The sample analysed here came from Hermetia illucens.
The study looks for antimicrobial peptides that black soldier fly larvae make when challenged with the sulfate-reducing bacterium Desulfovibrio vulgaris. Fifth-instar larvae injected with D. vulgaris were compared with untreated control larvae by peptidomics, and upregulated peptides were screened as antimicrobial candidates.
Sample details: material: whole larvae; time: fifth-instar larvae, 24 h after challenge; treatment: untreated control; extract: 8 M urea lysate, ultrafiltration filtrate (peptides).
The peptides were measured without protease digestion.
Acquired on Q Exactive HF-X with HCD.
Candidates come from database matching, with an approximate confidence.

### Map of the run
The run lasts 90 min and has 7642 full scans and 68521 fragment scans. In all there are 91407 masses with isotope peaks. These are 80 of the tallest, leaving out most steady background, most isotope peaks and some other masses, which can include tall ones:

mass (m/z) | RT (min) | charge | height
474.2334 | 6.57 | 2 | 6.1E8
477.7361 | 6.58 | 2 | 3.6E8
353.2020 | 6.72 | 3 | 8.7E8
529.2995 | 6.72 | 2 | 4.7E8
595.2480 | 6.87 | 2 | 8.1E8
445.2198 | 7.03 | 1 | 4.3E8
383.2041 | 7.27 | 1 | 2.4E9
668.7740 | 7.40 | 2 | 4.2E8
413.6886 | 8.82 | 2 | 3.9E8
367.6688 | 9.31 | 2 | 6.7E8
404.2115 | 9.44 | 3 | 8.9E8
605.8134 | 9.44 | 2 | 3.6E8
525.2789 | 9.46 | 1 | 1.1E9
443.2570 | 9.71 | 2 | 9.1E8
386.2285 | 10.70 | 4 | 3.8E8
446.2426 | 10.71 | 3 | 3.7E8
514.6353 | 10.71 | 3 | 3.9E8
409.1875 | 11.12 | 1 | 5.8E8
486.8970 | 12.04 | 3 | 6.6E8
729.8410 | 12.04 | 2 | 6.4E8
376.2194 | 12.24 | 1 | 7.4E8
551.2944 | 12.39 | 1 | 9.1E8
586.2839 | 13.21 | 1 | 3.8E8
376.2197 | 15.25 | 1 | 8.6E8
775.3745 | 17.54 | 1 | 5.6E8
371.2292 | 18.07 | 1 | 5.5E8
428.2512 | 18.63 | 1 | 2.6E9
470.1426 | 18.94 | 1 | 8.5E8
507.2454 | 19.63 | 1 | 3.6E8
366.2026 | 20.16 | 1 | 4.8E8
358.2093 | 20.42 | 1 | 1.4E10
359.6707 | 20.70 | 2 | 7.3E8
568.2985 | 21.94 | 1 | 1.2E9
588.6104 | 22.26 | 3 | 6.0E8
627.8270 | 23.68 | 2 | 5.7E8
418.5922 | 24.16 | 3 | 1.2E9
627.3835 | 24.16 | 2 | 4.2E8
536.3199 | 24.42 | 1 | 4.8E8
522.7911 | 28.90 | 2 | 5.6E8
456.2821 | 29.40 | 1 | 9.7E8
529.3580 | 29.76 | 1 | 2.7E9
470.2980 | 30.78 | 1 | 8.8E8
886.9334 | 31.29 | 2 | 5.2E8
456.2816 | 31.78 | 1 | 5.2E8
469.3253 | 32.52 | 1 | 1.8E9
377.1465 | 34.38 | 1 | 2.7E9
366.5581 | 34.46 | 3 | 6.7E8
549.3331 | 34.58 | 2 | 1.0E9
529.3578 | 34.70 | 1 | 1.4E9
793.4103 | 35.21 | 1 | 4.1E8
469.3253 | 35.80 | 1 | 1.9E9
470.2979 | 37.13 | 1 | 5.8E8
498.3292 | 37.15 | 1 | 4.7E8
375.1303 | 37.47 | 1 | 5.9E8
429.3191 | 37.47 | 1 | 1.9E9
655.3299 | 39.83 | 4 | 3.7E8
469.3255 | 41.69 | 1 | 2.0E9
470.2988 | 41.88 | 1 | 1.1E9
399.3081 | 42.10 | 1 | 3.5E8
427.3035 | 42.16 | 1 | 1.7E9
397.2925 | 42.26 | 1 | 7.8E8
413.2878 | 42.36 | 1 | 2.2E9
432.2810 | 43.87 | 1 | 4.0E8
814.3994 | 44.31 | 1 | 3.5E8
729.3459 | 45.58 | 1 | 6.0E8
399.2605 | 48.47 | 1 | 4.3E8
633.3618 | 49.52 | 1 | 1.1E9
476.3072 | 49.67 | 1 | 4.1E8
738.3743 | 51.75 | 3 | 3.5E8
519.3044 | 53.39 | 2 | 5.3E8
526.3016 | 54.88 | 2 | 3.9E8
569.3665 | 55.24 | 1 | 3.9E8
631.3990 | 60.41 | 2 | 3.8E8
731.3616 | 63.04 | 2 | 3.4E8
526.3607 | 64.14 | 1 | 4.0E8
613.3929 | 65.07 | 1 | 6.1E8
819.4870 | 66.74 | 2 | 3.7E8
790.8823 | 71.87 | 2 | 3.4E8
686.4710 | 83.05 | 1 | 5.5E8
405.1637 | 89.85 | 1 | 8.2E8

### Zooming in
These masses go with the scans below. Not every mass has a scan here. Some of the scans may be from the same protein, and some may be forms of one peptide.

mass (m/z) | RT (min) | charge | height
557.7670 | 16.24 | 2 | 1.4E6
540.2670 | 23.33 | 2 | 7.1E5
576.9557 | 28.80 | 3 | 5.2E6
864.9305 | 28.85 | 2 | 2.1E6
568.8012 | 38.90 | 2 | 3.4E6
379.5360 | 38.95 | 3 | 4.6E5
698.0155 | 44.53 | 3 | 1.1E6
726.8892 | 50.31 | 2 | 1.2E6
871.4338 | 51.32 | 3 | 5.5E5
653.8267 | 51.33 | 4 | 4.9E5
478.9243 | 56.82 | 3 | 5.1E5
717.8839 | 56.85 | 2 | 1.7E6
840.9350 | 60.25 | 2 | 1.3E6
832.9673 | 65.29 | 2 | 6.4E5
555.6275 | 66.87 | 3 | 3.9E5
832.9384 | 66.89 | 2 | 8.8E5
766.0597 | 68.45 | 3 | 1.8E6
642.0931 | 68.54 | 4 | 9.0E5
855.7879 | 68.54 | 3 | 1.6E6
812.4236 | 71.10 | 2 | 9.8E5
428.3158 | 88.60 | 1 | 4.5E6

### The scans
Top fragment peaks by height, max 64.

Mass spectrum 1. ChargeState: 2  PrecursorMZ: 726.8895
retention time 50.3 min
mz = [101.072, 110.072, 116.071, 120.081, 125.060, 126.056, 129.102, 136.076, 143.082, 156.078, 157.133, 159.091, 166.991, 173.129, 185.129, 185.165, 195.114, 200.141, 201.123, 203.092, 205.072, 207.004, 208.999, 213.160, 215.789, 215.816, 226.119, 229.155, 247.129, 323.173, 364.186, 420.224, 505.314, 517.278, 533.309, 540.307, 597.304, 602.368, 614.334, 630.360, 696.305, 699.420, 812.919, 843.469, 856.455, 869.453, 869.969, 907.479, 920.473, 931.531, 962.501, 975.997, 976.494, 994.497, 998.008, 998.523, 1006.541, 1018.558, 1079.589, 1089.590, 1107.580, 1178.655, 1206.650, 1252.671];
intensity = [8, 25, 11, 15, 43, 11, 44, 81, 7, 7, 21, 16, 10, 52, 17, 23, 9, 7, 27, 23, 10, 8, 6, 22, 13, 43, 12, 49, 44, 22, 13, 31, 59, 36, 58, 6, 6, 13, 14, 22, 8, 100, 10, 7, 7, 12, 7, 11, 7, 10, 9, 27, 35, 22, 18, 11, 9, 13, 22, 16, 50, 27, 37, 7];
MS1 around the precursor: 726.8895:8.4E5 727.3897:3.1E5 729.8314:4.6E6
Peptide: SLYASGRTTGIVLD
Assignment confidence: confident, 99%
Source protein: Actin (HERILL_LOCUS13184, A0A7R8V164)
Fragment assignments: 247.13 [y(2)] | 1018.56 [y(10)] | 1089.59 [y(11)] | 201.12 [b(2)] | 364.19 [b(3)] | 994.50 [b(10)] | 1107.58 [b(11)] | 1206.65 [b(12)] | 976.49 [b(10)-H2O] | 173.13 [a(2)] | 1079.59 [a(11)] | 1178.66 [a(12)] | 136.08 [imm. Y]

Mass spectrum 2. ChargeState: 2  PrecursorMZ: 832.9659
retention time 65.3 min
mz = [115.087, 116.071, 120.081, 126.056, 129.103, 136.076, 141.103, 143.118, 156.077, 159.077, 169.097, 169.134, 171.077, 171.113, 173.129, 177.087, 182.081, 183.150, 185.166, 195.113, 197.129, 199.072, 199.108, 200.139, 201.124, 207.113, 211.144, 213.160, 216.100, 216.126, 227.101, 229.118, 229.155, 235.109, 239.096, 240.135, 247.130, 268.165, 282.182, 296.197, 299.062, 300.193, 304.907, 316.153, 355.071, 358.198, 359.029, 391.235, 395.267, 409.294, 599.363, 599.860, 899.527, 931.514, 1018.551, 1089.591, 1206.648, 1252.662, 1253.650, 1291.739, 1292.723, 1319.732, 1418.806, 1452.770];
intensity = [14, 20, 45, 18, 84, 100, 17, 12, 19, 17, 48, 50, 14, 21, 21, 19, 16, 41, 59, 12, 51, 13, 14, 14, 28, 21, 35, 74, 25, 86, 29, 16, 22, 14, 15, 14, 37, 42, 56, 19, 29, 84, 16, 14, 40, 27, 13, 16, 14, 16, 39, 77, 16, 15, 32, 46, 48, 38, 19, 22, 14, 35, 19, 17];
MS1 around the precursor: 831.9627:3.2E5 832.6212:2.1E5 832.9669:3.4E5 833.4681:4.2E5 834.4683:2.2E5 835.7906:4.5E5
Compared with scan 1, the neutral mass is about 212.15 Da heavier. The peaks in common include that scan's y(2), y(10) and y(11). Shifted by that mass: scan 1's b(10) to 1206.65 (b(12) here), b(11) to 1319.73 (b(13) here), b(12) to 1418.81 (b(14) here).
Peptide: VLSLYASGRTTGIVLD
Assignment confidence: confident, 99%
Source protein: Actin (HERILL_LOCUS13184, A0A7R8V164)
Fragment assignments: 247.13 [y(2)] | 931.51 [y(9)] | 1018.55 [y(10)] | 1089.59 [y(11)] | 1252.66 [y(12)] | 1452.77 [y(14)] | 213.16 [b(2)] | 300.19 [b(3)] | 1206.65 [b(12)] | 1319.73 [b(13)] | 1418.81 [b(14)] | 229.12 [y(2)-H2O] | 282.18 [b(3)-H2O] | 395.27 [b(4)-H2O] | 185.17 [a(2)] | 1291.74 [a(13)] | 216.10 [int. ASG] | 136.08 [imm. Y]

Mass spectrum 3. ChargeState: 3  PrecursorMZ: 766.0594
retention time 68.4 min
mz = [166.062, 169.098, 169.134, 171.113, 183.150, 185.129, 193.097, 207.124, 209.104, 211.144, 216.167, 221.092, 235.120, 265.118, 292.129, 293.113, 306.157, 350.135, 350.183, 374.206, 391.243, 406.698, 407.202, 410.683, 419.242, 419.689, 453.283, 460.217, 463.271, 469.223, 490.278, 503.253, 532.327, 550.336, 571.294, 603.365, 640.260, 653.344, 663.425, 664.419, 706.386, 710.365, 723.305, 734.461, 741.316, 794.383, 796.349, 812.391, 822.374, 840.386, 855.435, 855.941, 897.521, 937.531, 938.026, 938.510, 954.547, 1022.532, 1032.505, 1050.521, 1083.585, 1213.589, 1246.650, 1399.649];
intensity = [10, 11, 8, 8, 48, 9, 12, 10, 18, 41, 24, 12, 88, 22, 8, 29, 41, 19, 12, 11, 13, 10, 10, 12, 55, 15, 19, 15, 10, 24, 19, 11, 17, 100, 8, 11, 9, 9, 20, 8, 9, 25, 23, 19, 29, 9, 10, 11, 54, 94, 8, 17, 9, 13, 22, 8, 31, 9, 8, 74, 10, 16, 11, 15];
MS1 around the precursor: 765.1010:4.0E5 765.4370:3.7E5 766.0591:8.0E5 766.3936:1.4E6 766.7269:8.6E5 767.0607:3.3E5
Peptide: SGDGVSHTVPIYEGYALPHAIL
Assignment confidence: confident, 99%
Source protein: Actin (HERILL_LOCUS13184, A0A7R8V164)
Fragment assignments: 453.28 [y(4)] | 550.34 [y(5)] | 663.43 [y(6)] | 734.46 [y(7)] | 897.52 [y(8)] | 954.55 [y(9)] | 1083.59 [y(10)] | 1246.65 [y(11)] | 741.32 [b(8)] | 840.39 [b(9)] | 469.22 [b(10)^2] | 1050.52 [b(11)] | 1213.59 [b(12)] | 1399.65 [b(14)] | 723.31 [b(8)-H2O] | 822.37 [b(9)-H2O] | 460.22 [b(10)-H2O^2] | 1032.51 [b(11)-H2O] | 812.39 [a(9)] | 1022.53 [a(11)] | 183.15 [int. PI-CO] | 185.13 [int. AL] | 193.10 [int. GY-CO] | 207.12 [int. PH-CO] | 209.10 [int. HA] | 211.14 [int. PI] | 221.09 [int. GY] | 235.12 [int. PH] | 265.12 [int. YE-CO] | 292.13 [int. GYA] | 293.11 [int. YE] | 306.16 [int. PHA] | 350.14 [int. YEG] | 374.21 [int. PIY] | 419.24 [int. ALPH] | 503.25 [int. PIYE]

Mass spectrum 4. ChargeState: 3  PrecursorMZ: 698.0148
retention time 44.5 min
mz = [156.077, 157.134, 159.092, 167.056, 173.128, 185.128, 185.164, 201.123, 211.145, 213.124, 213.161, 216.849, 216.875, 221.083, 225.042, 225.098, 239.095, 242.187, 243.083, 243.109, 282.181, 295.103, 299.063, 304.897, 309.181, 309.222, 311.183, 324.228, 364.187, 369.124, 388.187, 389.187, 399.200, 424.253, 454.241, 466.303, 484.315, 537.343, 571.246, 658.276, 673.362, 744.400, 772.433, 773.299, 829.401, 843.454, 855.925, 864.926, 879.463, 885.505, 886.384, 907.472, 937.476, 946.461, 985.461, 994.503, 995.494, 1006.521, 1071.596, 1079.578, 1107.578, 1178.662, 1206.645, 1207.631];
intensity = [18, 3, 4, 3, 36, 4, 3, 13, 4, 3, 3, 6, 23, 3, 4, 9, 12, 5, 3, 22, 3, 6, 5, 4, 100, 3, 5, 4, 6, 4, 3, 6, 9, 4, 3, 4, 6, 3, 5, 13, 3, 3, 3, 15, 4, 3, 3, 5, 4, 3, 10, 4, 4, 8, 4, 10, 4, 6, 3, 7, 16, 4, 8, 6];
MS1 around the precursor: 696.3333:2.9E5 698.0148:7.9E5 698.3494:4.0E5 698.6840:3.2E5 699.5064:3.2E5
Relative to scan 1, this peptide measures about 639.26 Da heavier. The peaks in common include scan 1's b(2), b(3), b(10), b(11) and b(12). Moved by the same mass: that scan's y(2) to 886.38 (y(9) here).
Peptide: SLYASGRTTGIVLDSGDGVSH
Assignment confidence: confident, 99%
Source protein: Actin (HERILL_LOCUS13184, A0A7R8V164)
Fragment assignments: 156.08 [y(1)] | 243.11 [y(2)] | 399.20 [y(4)] | 571.25 [y(6)] | 658.28 [y(7)] | 773.30 [y(8)] | 886.38 [y(9)] | 985.46 [y(10)] | 829.40 [y(17)^2] | 864.93 [y(18)^2] | 946.46 [y(19)^2] | 201.12 [b(2)] | 364.19 [b(3)] | 937.48 [b(9)] | 994.50 [b(10)] | 1107.58 [b(11)] | 1206.65 [b(12)] | 225.10 [y(2)-H2O] | 855.93 [y(18)-H2O^2] | 173.13 [a(2)] | 1079.58 [a(11)] | 185.16 [int. IV-CO] | 213.16 [int. IV]

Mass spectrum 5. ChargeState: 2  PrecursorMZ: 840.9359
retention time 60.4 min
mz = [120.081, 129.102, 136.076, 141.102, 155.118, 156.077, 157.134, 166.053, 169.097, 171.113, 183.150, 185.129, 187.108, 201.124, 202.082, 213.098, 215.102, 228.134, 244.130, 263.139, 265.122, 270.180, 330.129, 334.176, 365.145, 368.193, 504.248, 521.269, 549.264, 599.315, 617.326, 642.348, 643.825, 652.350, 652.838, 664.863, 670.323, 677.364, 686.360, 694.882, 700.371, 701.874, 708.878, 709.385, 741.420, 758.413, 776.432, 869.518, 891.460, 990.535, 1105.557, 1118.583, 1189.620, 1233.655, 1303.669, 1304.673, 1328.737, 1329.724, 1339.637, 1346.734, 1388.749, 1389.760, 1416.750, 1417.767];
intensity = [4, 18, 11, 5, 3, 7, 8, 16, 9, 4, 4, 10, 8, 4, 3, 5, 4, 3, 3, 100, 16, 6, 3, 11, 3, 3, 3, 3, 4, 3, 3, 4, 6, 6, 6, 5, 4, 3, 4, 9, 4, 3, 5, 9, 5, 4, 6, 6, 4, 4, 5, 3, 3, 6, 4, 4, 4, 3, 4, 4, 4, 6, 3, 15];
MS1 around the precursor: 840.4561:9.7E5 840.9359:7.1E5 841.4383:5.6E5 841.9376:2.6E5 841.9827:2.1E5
Peptide: DVDIRKDLYANIVM[+15.9949]
Assignment confidence: confident, 99%
Source protein: Actin (HERILL_LOCUS13184, A0A7R8V164)
Fragment assignments: 166.05 [y(1)] | 265.12 [y(2)] | 215.10 [b(2)] | 330.13 [b(3)] | 599.32 [b(5)] | 1118.58 [b(9)] | 1189.62 [b(10)] | 1303.67 [b(11)] | 1416.75 [b(12)] | 708.88 [b(12)^2] | 758.41 [b(13)^2] | 201.12 [y(2)-CH4SO] | 643.83 [b(11)-NH3^2] | 700.37 [b(12)-NH3^2] | 187.11 [a(2)] | 1388.75 [a(12)] | 136.08 [imm. Y] | 1304.67 [b(11) iso1] | 1389.76 [a(12) iso1]

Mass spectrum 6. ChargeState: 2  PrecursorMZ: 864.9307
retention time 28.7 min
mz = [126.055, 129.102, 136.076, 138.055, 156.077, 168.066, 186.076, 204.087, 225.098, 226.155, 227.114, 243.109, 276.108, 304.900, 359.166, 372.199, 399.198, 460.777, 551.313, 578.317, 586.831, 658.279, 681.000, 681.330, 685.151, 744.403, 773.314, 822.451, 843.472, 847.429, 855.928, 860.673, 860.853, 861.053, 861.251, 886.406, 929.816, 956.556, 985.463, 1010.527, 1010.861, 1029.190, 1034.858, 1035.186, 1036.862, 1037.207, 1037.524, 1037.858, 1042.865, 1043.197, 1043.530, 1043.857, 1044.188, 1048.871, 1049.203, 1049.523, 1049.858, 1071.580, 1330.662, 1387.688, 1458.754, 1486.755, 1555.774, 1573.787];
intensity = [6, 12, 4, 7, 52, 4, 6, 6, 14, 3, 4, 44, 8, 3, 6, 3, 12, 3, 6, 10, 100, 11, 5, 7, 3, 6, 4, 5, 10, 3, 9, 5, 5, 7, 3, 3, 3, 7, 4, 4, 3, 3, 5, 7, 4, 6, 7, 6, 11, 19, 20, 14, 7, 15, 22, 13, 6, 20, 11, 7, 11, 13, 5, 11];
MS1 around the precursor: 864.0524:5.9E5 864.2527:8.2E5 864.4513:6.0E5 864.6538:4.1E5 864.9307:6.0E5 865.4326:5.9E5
Relative to scan 4, this peptide measures about 363.18 Da lighter. The peaks in common include that scan's y(1), y(2), y(4), y(7), y(8) and y(10). Shifted by that mass: that scan's b(11) to 744.40 (b(8) here), b(12) to 843.47 (b(9) here).
Peptide: ASGRTTGIVLDSGDGVSH
Assignment confidence: confident, 99%
Source protein: Actin (HERILL_LOCUS13184, A0A7R8V164)
Fragment assignments: 156.08 [y(1)] | 243.11 [y(2)] | 399.20 [y(4)] | 658.28 [y(7)] | 773.31 [y(8)] | 886.41 [y(9)] | 985.46 [y(10)] | 372.20 [b(4)] | 744.40 [b(8)] | 843.47 [b(9)] | 956.56 [b(10)] | 1071.58 [b(11)] | 1330.66 [b(14)] | 1387.69 [b(15)] | 1486.76 [b(16)] | 1573.79 [b(17)] | 225.10 [y(2)-H2O] | 1555.77 [b(17)-H2O] | 1458.75 [a(16)] | 855.93 [prec-H2O^2]

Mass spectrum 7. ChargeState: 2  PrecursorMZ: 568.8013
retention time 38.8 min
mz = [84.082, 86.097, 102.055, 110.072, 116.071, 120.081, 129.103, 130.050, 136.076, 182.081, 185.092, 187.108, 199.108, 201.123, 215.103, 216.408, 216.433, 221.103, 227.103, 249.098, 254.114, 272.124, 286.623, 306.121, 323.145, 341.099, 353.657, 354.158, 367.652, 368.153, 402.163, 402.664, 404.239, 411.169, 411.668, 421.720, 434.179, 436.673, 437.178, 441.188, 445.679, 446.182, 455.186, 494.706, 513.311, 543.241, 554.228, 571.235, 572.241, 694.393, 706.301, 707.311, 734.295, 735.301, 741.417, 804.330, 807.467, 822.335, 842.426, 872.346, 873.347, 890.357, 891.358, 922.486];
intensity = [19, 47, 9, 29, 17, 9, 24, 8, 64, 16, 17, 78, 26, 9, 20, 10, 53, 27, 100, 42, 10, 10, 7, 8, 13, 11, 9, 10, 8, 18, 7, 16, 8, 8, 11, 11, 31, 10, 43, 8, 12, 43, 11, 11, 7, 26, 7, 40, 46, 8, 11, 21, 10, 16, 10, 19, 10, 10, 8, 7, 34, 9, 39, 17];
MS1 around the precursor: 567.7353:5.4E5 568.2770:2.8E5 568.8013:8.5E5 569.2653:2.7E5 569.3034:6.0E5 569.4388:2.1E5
Peptide: DVDIRKDLY
Assignment confidence: probable, 95%
Source protein: Actin (HERILL_LOCUS13184, A0A7R8V164)
Fragment assignments: 182.08 [y(1)] | 694.39 [y(5)] | 807.47 [y(6)] | 404.24 [y(6)^2] | 922.49 [y(7)] | 215.10 [b(2)] | 842.43 [b(7)] | 421.72 [b(7)^2] | 187.11 [a(2)] | 513.31 [int. DIRK] | 84.08 [imm. K-NH3] | 86.10 [imm. L/I] | 136.08 [imm. Y]

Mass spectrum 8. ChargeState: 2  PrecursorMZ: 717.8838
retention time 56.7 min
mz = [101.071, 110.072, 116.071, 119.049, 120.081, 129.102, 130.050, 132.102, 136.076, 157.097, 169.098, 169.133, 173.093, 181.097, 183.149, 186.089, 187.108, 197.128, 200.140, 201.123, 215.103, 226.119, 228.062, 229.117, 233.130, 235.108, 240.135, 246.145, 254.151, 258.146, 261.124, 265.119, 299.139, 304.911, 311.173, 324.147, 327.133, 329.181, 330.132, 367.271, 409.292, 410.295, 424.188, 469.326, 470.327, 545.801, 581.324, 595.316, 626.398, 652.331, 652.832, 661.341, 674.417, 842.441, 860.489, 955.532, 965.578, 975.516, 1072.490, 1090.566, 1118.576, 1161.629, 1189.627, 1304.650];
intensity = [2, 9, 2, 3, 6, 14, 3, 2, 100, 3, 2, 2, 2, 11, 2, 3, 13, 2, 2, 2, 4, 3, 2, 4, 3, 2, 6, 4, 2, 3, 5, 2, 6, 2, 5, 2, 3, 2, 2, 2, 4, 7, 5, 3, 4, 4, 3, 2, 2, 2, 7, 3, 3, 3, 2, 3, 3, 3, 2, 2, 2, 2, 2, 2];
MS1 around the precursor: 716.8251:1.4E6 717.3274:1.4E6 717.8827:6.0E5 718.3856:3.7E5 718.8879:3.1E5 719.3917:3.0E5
Relative to scan 5, the neutral mass is about 246.10 Da lighter. Recurring here: scan 5's b(2), b(3), b(9) and b(10).
Peptide: DVDIRKDLYANI
Assignment confidence: probable, 90%
Source protein: Actin (HERILL_LOCUS13184, A0A7R8V164)
Fragment assignments: 132.10 [y(1)] | 246.15 [y(2)] | 215.10 [b(2)] | 330.13 [b(3)] | 842.44 [b(7)] | 955.53 [b(8)] | 1118.58 [b(9)] | 1189.63 [b(10)] | 595.32 [b(10)^2] | 652.33 [b(11)^2] | 229.12 [y(2)-NH3] | 975.52 [y(8)-NH3] | 187.11 [a(2)] | 1161.63 [a(10)] | 186.09 [int. AN] | 235.11 [int. YA] | 136.08 [imm. Y]

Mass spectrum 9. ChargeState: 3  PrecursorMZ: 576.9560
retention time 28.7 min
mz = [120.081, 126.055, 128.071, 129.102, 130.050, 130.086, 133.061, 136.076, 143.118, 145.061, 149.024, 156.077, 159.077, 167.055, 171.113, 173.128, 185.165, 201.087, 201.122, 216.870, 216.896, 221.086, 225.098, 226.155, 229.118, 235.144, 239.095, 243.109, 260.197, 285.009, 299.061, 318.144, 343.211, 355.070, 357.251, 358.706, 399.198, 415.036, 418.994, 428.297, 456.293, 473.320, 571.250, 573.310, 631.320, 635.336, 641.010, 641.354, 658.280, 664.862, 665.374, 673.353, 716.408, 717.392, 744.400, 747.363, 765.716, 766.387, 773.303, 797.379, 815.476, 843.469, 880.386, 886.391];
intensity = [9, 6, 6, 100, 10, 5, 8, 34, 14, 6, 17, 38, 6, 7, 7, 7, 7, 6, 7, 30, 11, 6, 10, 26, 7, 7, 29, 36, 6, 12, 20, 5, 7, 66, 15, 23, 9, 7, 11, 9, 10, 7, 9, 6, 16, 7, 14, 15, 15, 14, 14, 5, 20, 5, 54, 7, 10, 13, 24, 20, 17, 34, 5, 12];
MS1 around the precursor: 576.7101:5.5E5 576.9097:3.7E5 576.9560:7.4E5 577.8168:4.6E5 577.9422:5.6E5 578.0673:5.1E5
The same neutral mass as scan 6, at another charge and at about the same time. Recurring here: that scan's b(8), b(9), y(1), y(2), y(4), y(7), y(8) and y(9).
Peptide: ASGRTTGIVLDSGDGVSH
Assignment confidence: confident, 99%
Source protein: Actin (HERILL_LOCUS13184, A0A7R8V164)
Fragment assignments: 156.08 [y(1)] | 243.11 [y(2)] | 399.20 [y(4)] | 571.25 [y(6)] | 658.28 [y(7)] | 773.30 [y(8)] | 886.39 [y(9)] | 159.08 [b(2)] | 631.32 [b(7)] | 744.40 [b(8)] | 843.47 [b(9)] | 225.10 [y(2)-H2O] | 716.41 [a(8)] | 815.48 [a(9)]

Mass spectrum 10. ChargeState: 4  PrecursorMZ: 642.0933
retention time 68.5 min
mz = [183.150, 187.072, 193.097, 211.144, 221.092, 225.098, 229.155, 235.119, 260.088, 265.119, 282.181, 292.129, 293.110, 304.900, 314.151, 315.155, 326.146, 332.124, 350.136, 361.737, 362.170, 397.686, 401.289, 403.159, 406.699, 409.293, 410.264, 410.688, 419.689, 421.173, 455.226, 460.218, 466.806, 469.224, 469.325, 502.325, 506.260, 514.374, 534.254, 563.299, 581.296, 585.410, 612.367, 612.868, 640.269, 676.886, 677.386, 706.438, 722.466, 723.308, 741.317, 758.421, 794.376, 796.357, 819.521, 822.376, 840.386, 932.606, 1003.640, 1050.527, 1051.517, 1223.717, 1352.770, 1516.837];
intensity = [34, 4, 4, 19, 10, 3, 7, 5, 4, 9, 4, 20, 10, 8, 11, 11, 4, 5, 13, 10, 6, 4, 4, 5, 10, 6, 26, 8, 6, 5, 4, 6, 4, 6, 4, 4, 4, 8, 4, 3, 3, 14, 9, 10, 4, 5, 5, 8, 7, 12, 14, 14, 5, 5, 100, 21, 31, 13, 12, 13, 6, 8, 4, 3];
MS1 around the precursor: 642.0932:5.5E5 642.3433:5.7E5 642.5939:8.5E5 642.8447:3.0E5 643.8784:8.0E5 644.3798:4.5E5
Relative to scan 3, this peptide measures about 269.19 Da heavier. The peaks in common include that scan's b(8), b(9), b(10)^2 and b(11). Shifted by that mass: that scan's y(4) to 722.47 (y(6) here), y(5) to 819.52 (y(7) here), y(6) to 932.61 (y(8) here), y(7) to 1003.64 (y(9) here), y(9) to 1223.72 (y(11) here).
Peptide: SGDGVSHTVPIYEGYALPHAILRL
Assignment confidence: confident, 99%
Source protein: Actin (HERILL_LOCUS13184, A0A7R8V164)
Fragment assignments: 401.29 [y(3)] | 514.37 [y(4)] | 585.41 [y(5)] | 722.47 [y(6)] | 361.74 [y(6)^2] | 819.52 [y(7)] | 410.26 [y(7)^2] | 932.61 [y(8)] | 466.81 [y(8)^2] | 1003.64 [y(9)] | 502.33 [y(9)^2] | 1223.72 [y(11)] | 612.37 [y(11)^2] | 1352.77 [y(12)] | 676.89 [y(12)^2] | 758.42 [y(13)^2] | 260.09 [b(3)] | 640.27 [b(7)] | 741.32 [b(8)] | 840.39 [b(9)] | 469.22 [b(10)^2] | 1050.53 [b(11)] | 723.31 [b(8)-H2O] | 822.38 [b(9)-H2O] | 460.22 [b(10)-H2O^2] | 183.15 [int. PI-CO] | 187.07 [int. EG] | 193.10 [int. GY-CO] | 211.14 [int. PI] | 221.09 [int. GY] | 225.10 [int. SH] | 235.12 [int. PH] | 282.18 [int. ALP] | 292.13 [int. GYA] | 326.15 [int. SHT] | 332.12 [int. YEG-H2O] | 350.14 [int. YEG] | 421.17 [int. EGYA] | 612.87 [y(11)^2 iso1] | 677.39 [y(12)^2 iso1]

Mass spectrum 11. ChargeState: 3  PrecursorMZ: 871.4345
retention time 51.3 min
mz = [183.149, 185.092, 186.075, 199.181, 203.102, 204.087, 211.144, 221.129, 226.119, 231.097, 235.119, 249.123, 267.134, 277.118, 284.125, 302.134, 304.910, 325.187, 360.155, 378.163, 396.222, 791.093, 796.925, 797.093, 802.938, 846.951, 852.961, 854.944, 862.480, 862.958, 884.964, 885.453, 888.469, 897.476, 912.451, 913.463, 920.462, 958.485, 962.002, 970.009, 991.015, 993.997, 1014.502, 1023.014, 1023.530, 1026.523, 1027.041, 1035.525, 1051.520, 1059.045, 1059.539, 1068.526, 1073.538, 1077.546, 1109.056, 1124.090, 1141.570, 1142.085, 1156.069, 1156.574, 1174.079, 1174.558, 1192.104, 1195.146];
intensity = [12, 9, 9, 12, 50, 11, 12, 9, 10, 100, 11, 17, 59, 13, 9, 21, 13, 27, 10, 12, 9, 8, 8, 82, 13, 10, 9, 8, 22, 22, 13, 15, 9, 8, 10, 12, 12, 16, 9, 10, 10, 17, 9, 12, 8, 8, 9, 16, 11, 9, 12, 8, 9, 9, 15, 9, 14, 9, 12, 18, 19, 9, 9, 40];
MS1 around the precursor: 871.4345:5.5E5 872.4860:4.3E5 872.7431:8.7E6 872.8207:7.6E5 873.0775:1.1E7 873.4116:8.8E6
Peptide: TEAPLNPKANREKM[+15.9949]TQIMFETF
Assignment confidence: probable, 85%
Source protein: Actin (HERILL_LOCUS13184, A0A7R8V164)
Fragment assignments: 267.13 [y(2)] | 994.00 [y(16)^2] | 1156.07 [y(19)^2] | 231.10 [b(2)] | 302.13 [b(3)] | 913.46 [b(16)^2] | 970.01 [b(17)^2] | 1035.53 [b(18)^2] | 1109.06 [b(19)^2] | 249.12 [y(2)-H2O] | 378.16 [y(3)-H2O] | 284.13 [b(3)-H2O] | 1026.52 [b(18)-H2O^2] | 203.10 [a(2)] | 325.19 [int. PLN] | 396.22 [int. APLN] | 1156.57 [y(19)^2 iso1]

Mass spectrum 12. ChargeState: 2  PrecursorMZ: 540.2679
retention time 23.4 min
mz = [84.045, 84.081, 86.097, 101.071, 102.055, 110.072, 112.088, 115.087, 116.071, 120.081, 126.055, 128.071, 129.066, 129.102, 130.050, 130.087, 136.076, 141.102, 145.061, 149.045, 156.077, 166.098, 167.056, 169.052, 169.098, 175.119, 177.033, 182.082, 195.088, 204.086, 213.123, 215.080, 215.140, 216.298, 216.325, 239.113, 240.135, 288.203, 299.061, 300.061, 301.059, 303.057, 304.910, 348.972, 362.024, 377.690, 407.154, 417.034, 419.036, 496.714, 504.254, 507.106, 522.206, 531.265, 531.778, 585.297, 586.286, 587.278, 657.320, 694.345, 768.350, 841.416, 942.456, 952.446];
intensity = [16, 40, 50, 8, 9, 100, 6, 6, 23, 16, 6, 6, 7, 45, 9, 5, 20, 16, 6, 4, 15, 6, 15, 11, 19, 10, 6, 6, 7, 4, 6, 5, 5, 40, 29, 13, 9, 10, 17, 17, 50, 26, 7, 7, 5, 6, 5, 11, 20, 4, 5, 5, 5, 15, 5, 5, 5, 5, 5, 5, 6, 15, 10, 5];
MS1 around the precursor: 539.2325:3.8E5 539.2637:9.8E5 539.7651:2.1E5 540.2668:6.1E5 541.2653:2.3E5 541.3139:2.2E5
Peptide: HTFYNELR
Assignment confidence: likely, 75%
Source protein: Actin (HERILL_LOCUS13184, A0A7R8V164), if the peptide is right
Fragment assignments: 175.12 [y(1)] | 288.20 [y(2)] | 694.35 [y(5)] | 841.42 [y(6)] | 942.46 [y(7)] | 239.11 [b(2)] | 531.27 [prec-H2O^2] | 407.15 [int. YNE] | 84.05 [imm. E-H2O] | 86.10 [imm. L/I] | 102.06 [imm. E] | 110.07 [imm. H] | 112.09 [imm. R-NH3] | 120.08 [imm. F] | 136.08 [imm. Y]

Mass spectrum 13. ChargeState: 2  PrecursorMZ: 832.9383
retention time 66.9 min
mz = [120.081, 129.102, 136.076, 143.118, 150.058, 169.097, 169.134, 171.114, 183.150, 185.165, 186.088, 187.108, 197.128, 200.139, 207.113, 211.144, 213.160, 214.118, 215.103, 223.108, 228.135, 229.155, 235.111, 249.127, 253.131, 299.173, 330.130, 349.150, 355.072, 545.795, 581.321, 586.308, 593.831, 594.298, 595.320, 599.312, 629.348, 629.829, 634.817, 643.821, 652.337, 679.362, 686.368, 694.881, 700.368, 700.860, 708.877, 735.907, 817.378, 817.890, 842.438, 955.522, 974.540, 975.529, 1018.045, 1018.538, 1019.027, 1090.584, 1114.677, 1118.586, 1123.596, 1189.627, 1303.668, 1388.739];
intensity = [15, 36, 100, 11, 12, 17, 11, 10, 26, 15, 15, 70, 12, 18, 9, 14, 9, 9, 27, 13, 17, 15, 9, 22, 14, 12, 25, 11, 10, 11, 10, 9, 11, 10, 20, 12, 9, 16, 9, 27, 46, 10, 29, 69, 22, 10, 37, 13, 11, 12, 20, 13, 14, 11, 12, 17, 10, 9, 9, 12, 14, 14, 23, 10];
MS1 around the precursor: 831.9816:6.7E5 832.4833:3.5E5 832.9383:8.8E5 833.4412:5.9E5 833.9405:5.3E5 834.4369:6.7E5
Compared with scan 5, the neutral mass is about 16.00 Da lighter. Shared peaks include that scan's b(2), b(3), b(5), b(9), b(10), b(11) and b(12)^2. Moved by the same mass: scan 5's y(1) to 150.06, y(2) to 249.13.
Peptide: DVDIRKDLYANIVM
Assignment confidence: confident, 99%
Source protein: Actin (HERILL_LOCUS13184, A0A7R8V164)
Fragment assignments: 150.06 [y(1)] | 249.13 [y(2)] | 215.10 [b(2)] | 330.13 [b(3)] | 599.31 [b(5)] | 842.44 [b(7)] | 955.52 [b(8)] | 1118.59 [b(9)] | 1189.63 [b(10)] | 595.32 [b(10)^2] | 1303.67 [b(11)] | 652.34 [b(11)^2] | 708.88 [b(12)^2] | 586.31 [b(10)-H2O^2] | 643.82 [b(11)-NH3^2] | 700.37 [b(12)-NH3^2] | 187.11 [a(2)] | 1090.58 [a(9)] | 185.17 [int. IV-CO] | 186.09 [int. AN] | 200.14 [int. NI-CO] | 213.16 [int. IV] | 228.14 [int. NI] | 299.17 [int. ANI] | 349.15 [int. YAN] | 136.08 [imm. Y]

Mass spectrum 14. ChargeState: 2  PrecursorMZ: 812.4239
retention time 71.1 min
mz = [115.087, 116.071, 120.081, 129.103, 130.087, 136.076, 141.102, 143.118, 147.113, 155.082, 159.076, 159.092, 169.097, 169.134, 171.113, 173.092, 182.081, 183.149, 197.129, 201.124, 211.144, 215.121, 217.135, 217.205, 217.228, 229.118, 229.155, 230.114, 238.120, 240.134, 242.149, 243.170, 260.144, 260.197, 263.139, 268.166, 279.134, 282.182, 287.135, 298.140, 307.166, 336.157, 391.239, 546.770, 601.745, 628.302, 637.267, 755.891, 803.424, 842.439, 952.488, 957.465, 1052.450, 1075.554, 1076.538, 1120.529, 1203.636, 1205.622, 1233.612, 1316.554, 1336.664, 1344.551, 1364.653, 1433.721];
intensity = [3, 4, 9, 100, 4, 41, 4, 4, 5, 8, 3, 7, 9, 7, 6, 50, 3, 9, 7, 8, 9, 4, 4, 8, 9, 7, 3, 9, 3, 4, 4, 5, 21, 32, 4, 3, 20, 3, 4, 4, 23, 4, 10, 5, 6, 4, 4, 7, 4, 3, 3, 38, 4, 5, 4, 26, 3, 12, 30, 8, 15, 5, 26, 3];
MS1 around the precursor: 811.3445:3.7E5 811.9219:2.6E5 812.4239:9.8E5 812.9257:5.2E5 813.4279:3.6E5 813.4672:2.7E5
Peptide: DLAGRDLTDYLMKI
Assignment confidence: confident, 99%
Source protein: Actin (HERILL_LOCUS13184, A0A7R8V164)
Fragment assignments: 260.20 [y(2)] | 391.24 [y(3)] | 229.12 [b(2)] | 628.30 [b(6)] | 842.44 [b(8)] | 957.47 [b(9)] | 1120.53 [b(10)] | 1233.61 [b(11)] | 1364.65 [b(12)] | 243.17 [y(2)-NH3] | 201.12 [a(2)] | 1205.62 [a(11)] | 1336.66 [a(12)] | 803.42 [prec-H2O^2] | 242.15 [int. LAG] | 136.08 [imm. Y]

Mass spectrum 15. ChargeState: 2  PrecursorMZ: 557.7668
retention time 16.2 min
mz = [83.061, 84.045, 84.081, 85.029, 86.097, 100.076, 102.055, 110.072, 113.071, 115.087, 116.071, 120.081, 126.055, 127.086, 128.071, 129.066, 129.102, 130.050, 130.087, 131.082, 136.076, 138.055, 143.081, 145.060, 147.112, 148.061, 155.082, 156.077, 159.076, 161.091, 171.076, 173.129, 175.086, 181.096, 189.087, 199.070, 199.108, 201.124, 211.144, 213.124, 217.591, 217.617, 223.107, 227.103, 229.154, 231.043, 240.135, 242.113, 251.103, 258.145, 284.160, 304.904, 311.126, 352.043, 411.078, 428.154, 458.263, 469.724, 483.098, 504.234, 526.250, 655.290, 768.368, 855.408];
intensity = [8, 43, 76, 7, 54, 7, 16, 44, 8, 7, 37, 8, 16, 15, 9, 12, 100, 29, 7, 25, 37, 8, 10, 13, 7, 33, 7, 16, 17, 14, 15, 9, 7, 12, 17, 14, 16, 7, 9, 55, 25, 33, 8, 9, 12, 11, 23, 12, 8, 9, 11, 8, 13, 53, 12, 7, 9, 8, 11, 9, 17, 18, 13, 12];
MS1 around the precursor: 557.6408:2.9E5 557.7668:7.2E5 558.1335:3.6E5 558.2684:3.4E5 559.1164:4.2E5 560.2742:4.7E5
Peptide: ASTSLEKSYE
Assignment confidence: confident, 99%
Source protein: Actin (HERILL_LOCUS13184, A0A7R8V164)
Fragment assignments: 148.06 [y(1)] | 311.13 [y(2)] | 526.25 [y(4)] | 655.29 [y(5)] | 768.37 [y(6)] | 855.41 [y(7)] | 159.08 [b(2)] | 130.05 [y(1)-H2O] | 469.72 [y(8)-H2O^2] | 242.11 [b(3)-H2O] | 131.08 [a(2)] | 458.26 [int. SLEK] | 84.05 [imm. E-H2O] | 84.08 [imm. K-NH3] | 86.10 [imm. L/I] | 102.06 [imm. E] | 136.08 [imm. Y]

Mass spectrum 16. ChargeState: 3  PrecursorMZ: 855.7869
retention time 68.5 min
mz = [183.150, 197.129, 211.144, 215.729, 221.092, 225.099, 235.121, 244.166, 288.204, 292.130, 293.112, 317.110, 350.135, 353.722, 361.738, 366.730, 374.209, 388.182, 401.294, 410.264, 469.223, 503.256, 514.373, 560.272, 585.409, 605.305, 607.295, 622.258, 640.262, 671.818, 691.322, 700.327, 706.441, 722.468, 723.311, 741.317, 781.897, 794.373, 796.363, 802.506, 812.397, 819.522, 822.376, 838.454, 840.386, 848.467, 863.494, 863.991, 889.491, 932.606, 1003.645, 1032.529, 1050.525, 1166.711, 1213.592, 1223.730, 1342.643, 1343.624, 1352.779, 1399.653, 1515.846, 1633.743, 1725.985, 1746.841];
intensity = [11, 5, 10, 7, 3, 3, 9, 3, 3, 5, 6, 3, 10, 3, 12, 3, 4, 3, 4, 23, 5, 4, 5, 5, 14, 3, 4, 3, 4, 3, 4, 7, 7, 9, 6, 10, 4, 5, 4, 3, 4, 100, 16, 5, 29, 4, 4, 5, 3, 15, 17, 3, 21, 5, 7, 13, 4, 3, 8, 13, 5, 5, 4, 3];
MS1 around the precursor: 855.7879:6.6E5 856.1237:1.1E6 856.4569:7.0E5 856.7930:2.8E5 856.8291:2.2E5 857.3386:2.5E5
Same neutral mass as scan 10, in a different charge state and at about the same time. Recurring here: scan 10's y(6), y(6)^2, y(7), y(7)^2, y(8), y(9), y(11) and y(12).
Peptide: SGDGVSHTVPIYEGYALPHAILRL
Assignment confidence: confident, 99%
Source protein: Actin (HERILL_LOCUS13184, A0A7R8V164)
Fragment assignments: 288.20 [y(2)] | 514.37 [y(4)] | 585.41 [y(5)] | 722.47 [y(6)] | 361.74 [y(6)^2] | 819.52 [y(7)] | 410.26 [y(7)^2] | 932.61 [y(8)] | 1003.65 [y(9)] | 1166.71 [y(10)] | 1223.73 [y(11)] | 1352.78 [y(12)] | 1515.85 [y(13)] | 1725.99 [y(15)] | 863.49 [y(15)^2] | 317.11 [b(4)] | 741.32 [b(8)] | 840.39 [b(9)] | 469.22 [b(10)^2] | 1050.53 [b(11)] | 1213.59 [b(12)] | 607.30 [b(12)^2] | 1342.64 [b(13)] | 671.82 [b(13)^2] | 1399.65 [b(14)] | 700.33 [b(14)^2] | 1633.74 [b(16)] | 1746.84 [b(17)] | 622.26 [b(7)-H2O] | 723.31 [b(8)-H2O] | 822.38 [b(9)-H2O] | 691.32 [b(14)-H2O^2] | 812.40 [a(9)] | 183.15 [int. PI-CO] | 197.13 [int. VP] | 211.14 [int. PI] | 221.09 [int. GY] | 225.10 [int. SH] | 235.12 [int. PH] | 292.13 [int. GYA] | 293.11 [int. YE] | 350.14 [int. YEG] | 374.21 [int. PIY] | 560.27 [int. PIYEG] | 863.99 [y(15)^2 iso1]

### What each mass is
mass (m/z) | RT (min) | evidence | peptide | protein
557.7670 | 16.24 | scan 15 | ASTSLEKSYE | Actin (A0A7R8V164)
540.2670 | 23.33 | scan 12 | HTFYNELR (uncertain) | Actin (A0A7R8V164), if the peptide is right
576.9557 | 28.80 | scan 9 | ASGRTTGIVLDSGDGVSH | Actin (A0A7R8V164)
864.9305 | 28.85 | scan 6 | ASGRTTGIVLDSGDGVSH | Actin (A0A7R8V164)
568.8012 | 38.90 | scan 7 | DVDIRKDLY | Actin (A0A7R8V164)
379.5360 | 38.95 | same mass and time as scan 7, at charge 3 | DVDIRKDLY | Actin (A0A7R8V164)
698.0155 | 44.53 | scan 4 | SLYASGRTTGIVLDSGDGVSH | Actin (A0A7R8V164)
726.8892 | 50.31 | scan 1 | SLYASGRTTGIVLD | Actin (A0A7R8V164)
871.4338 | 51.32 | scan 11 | TEAPLNPKANREKM[+15.9949]TQIMFETF | Actin (A0A7R8V164)
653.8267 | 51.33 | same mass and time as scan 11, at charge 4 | TEAPLNPKANREKM[+15.9949]TQIMFETF | Actin (A0A7R8V164)
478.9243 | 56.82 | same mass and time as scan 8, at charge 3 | DVDIRKDLYANI | Actin (A0A7R8V164)
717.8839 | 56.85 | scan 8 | DVDIRKDLYANI | Actin (A0A7R8V164)
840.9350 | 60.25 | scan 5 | DVDIRKDLYANIVM[+15.9949] | Actin (A0A7R8V164)
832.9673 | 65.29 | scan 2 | VLSLYASGRTTGIVLD | Actin (A0A7R8V164)
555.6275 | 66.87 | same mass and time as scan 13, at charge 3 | DVDIRKDLYANIVM | Actin (A0A7R8V164)
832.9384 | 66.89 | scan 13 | DVDIRKDLYANIVM | Actin (A0A7R8V164)
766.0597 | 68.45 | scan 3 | SGDGVSHTVPIYEGYALPHAIL | Actin (A0A7R8V164)
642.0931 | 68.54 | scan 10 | SGDGVSHTVPIYEGYALPHAILRL | Actin (A0A7R8V164)
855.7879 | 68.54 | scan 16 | SGDGVSHTVPIYEGYALPHAILRL | Actin (A0A7R8V164)
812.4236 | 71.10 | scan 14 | DLAGRDLTDYLMKI | Actin (A0A7R8V164)
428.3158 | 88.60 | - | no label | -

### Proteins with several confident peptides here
- Scans 1, 2, 3, 4, 5, 6, 7, 8, 9, 10, 11, 13, 14, 15 and 16: 12 peptides of Actin (HERILL_LOCUS13184, A0A7R8V164). These scans cover residues 107-128, 140-193, 233-242 and 287-300 of its 376 residues. Scan 12 may belong here too.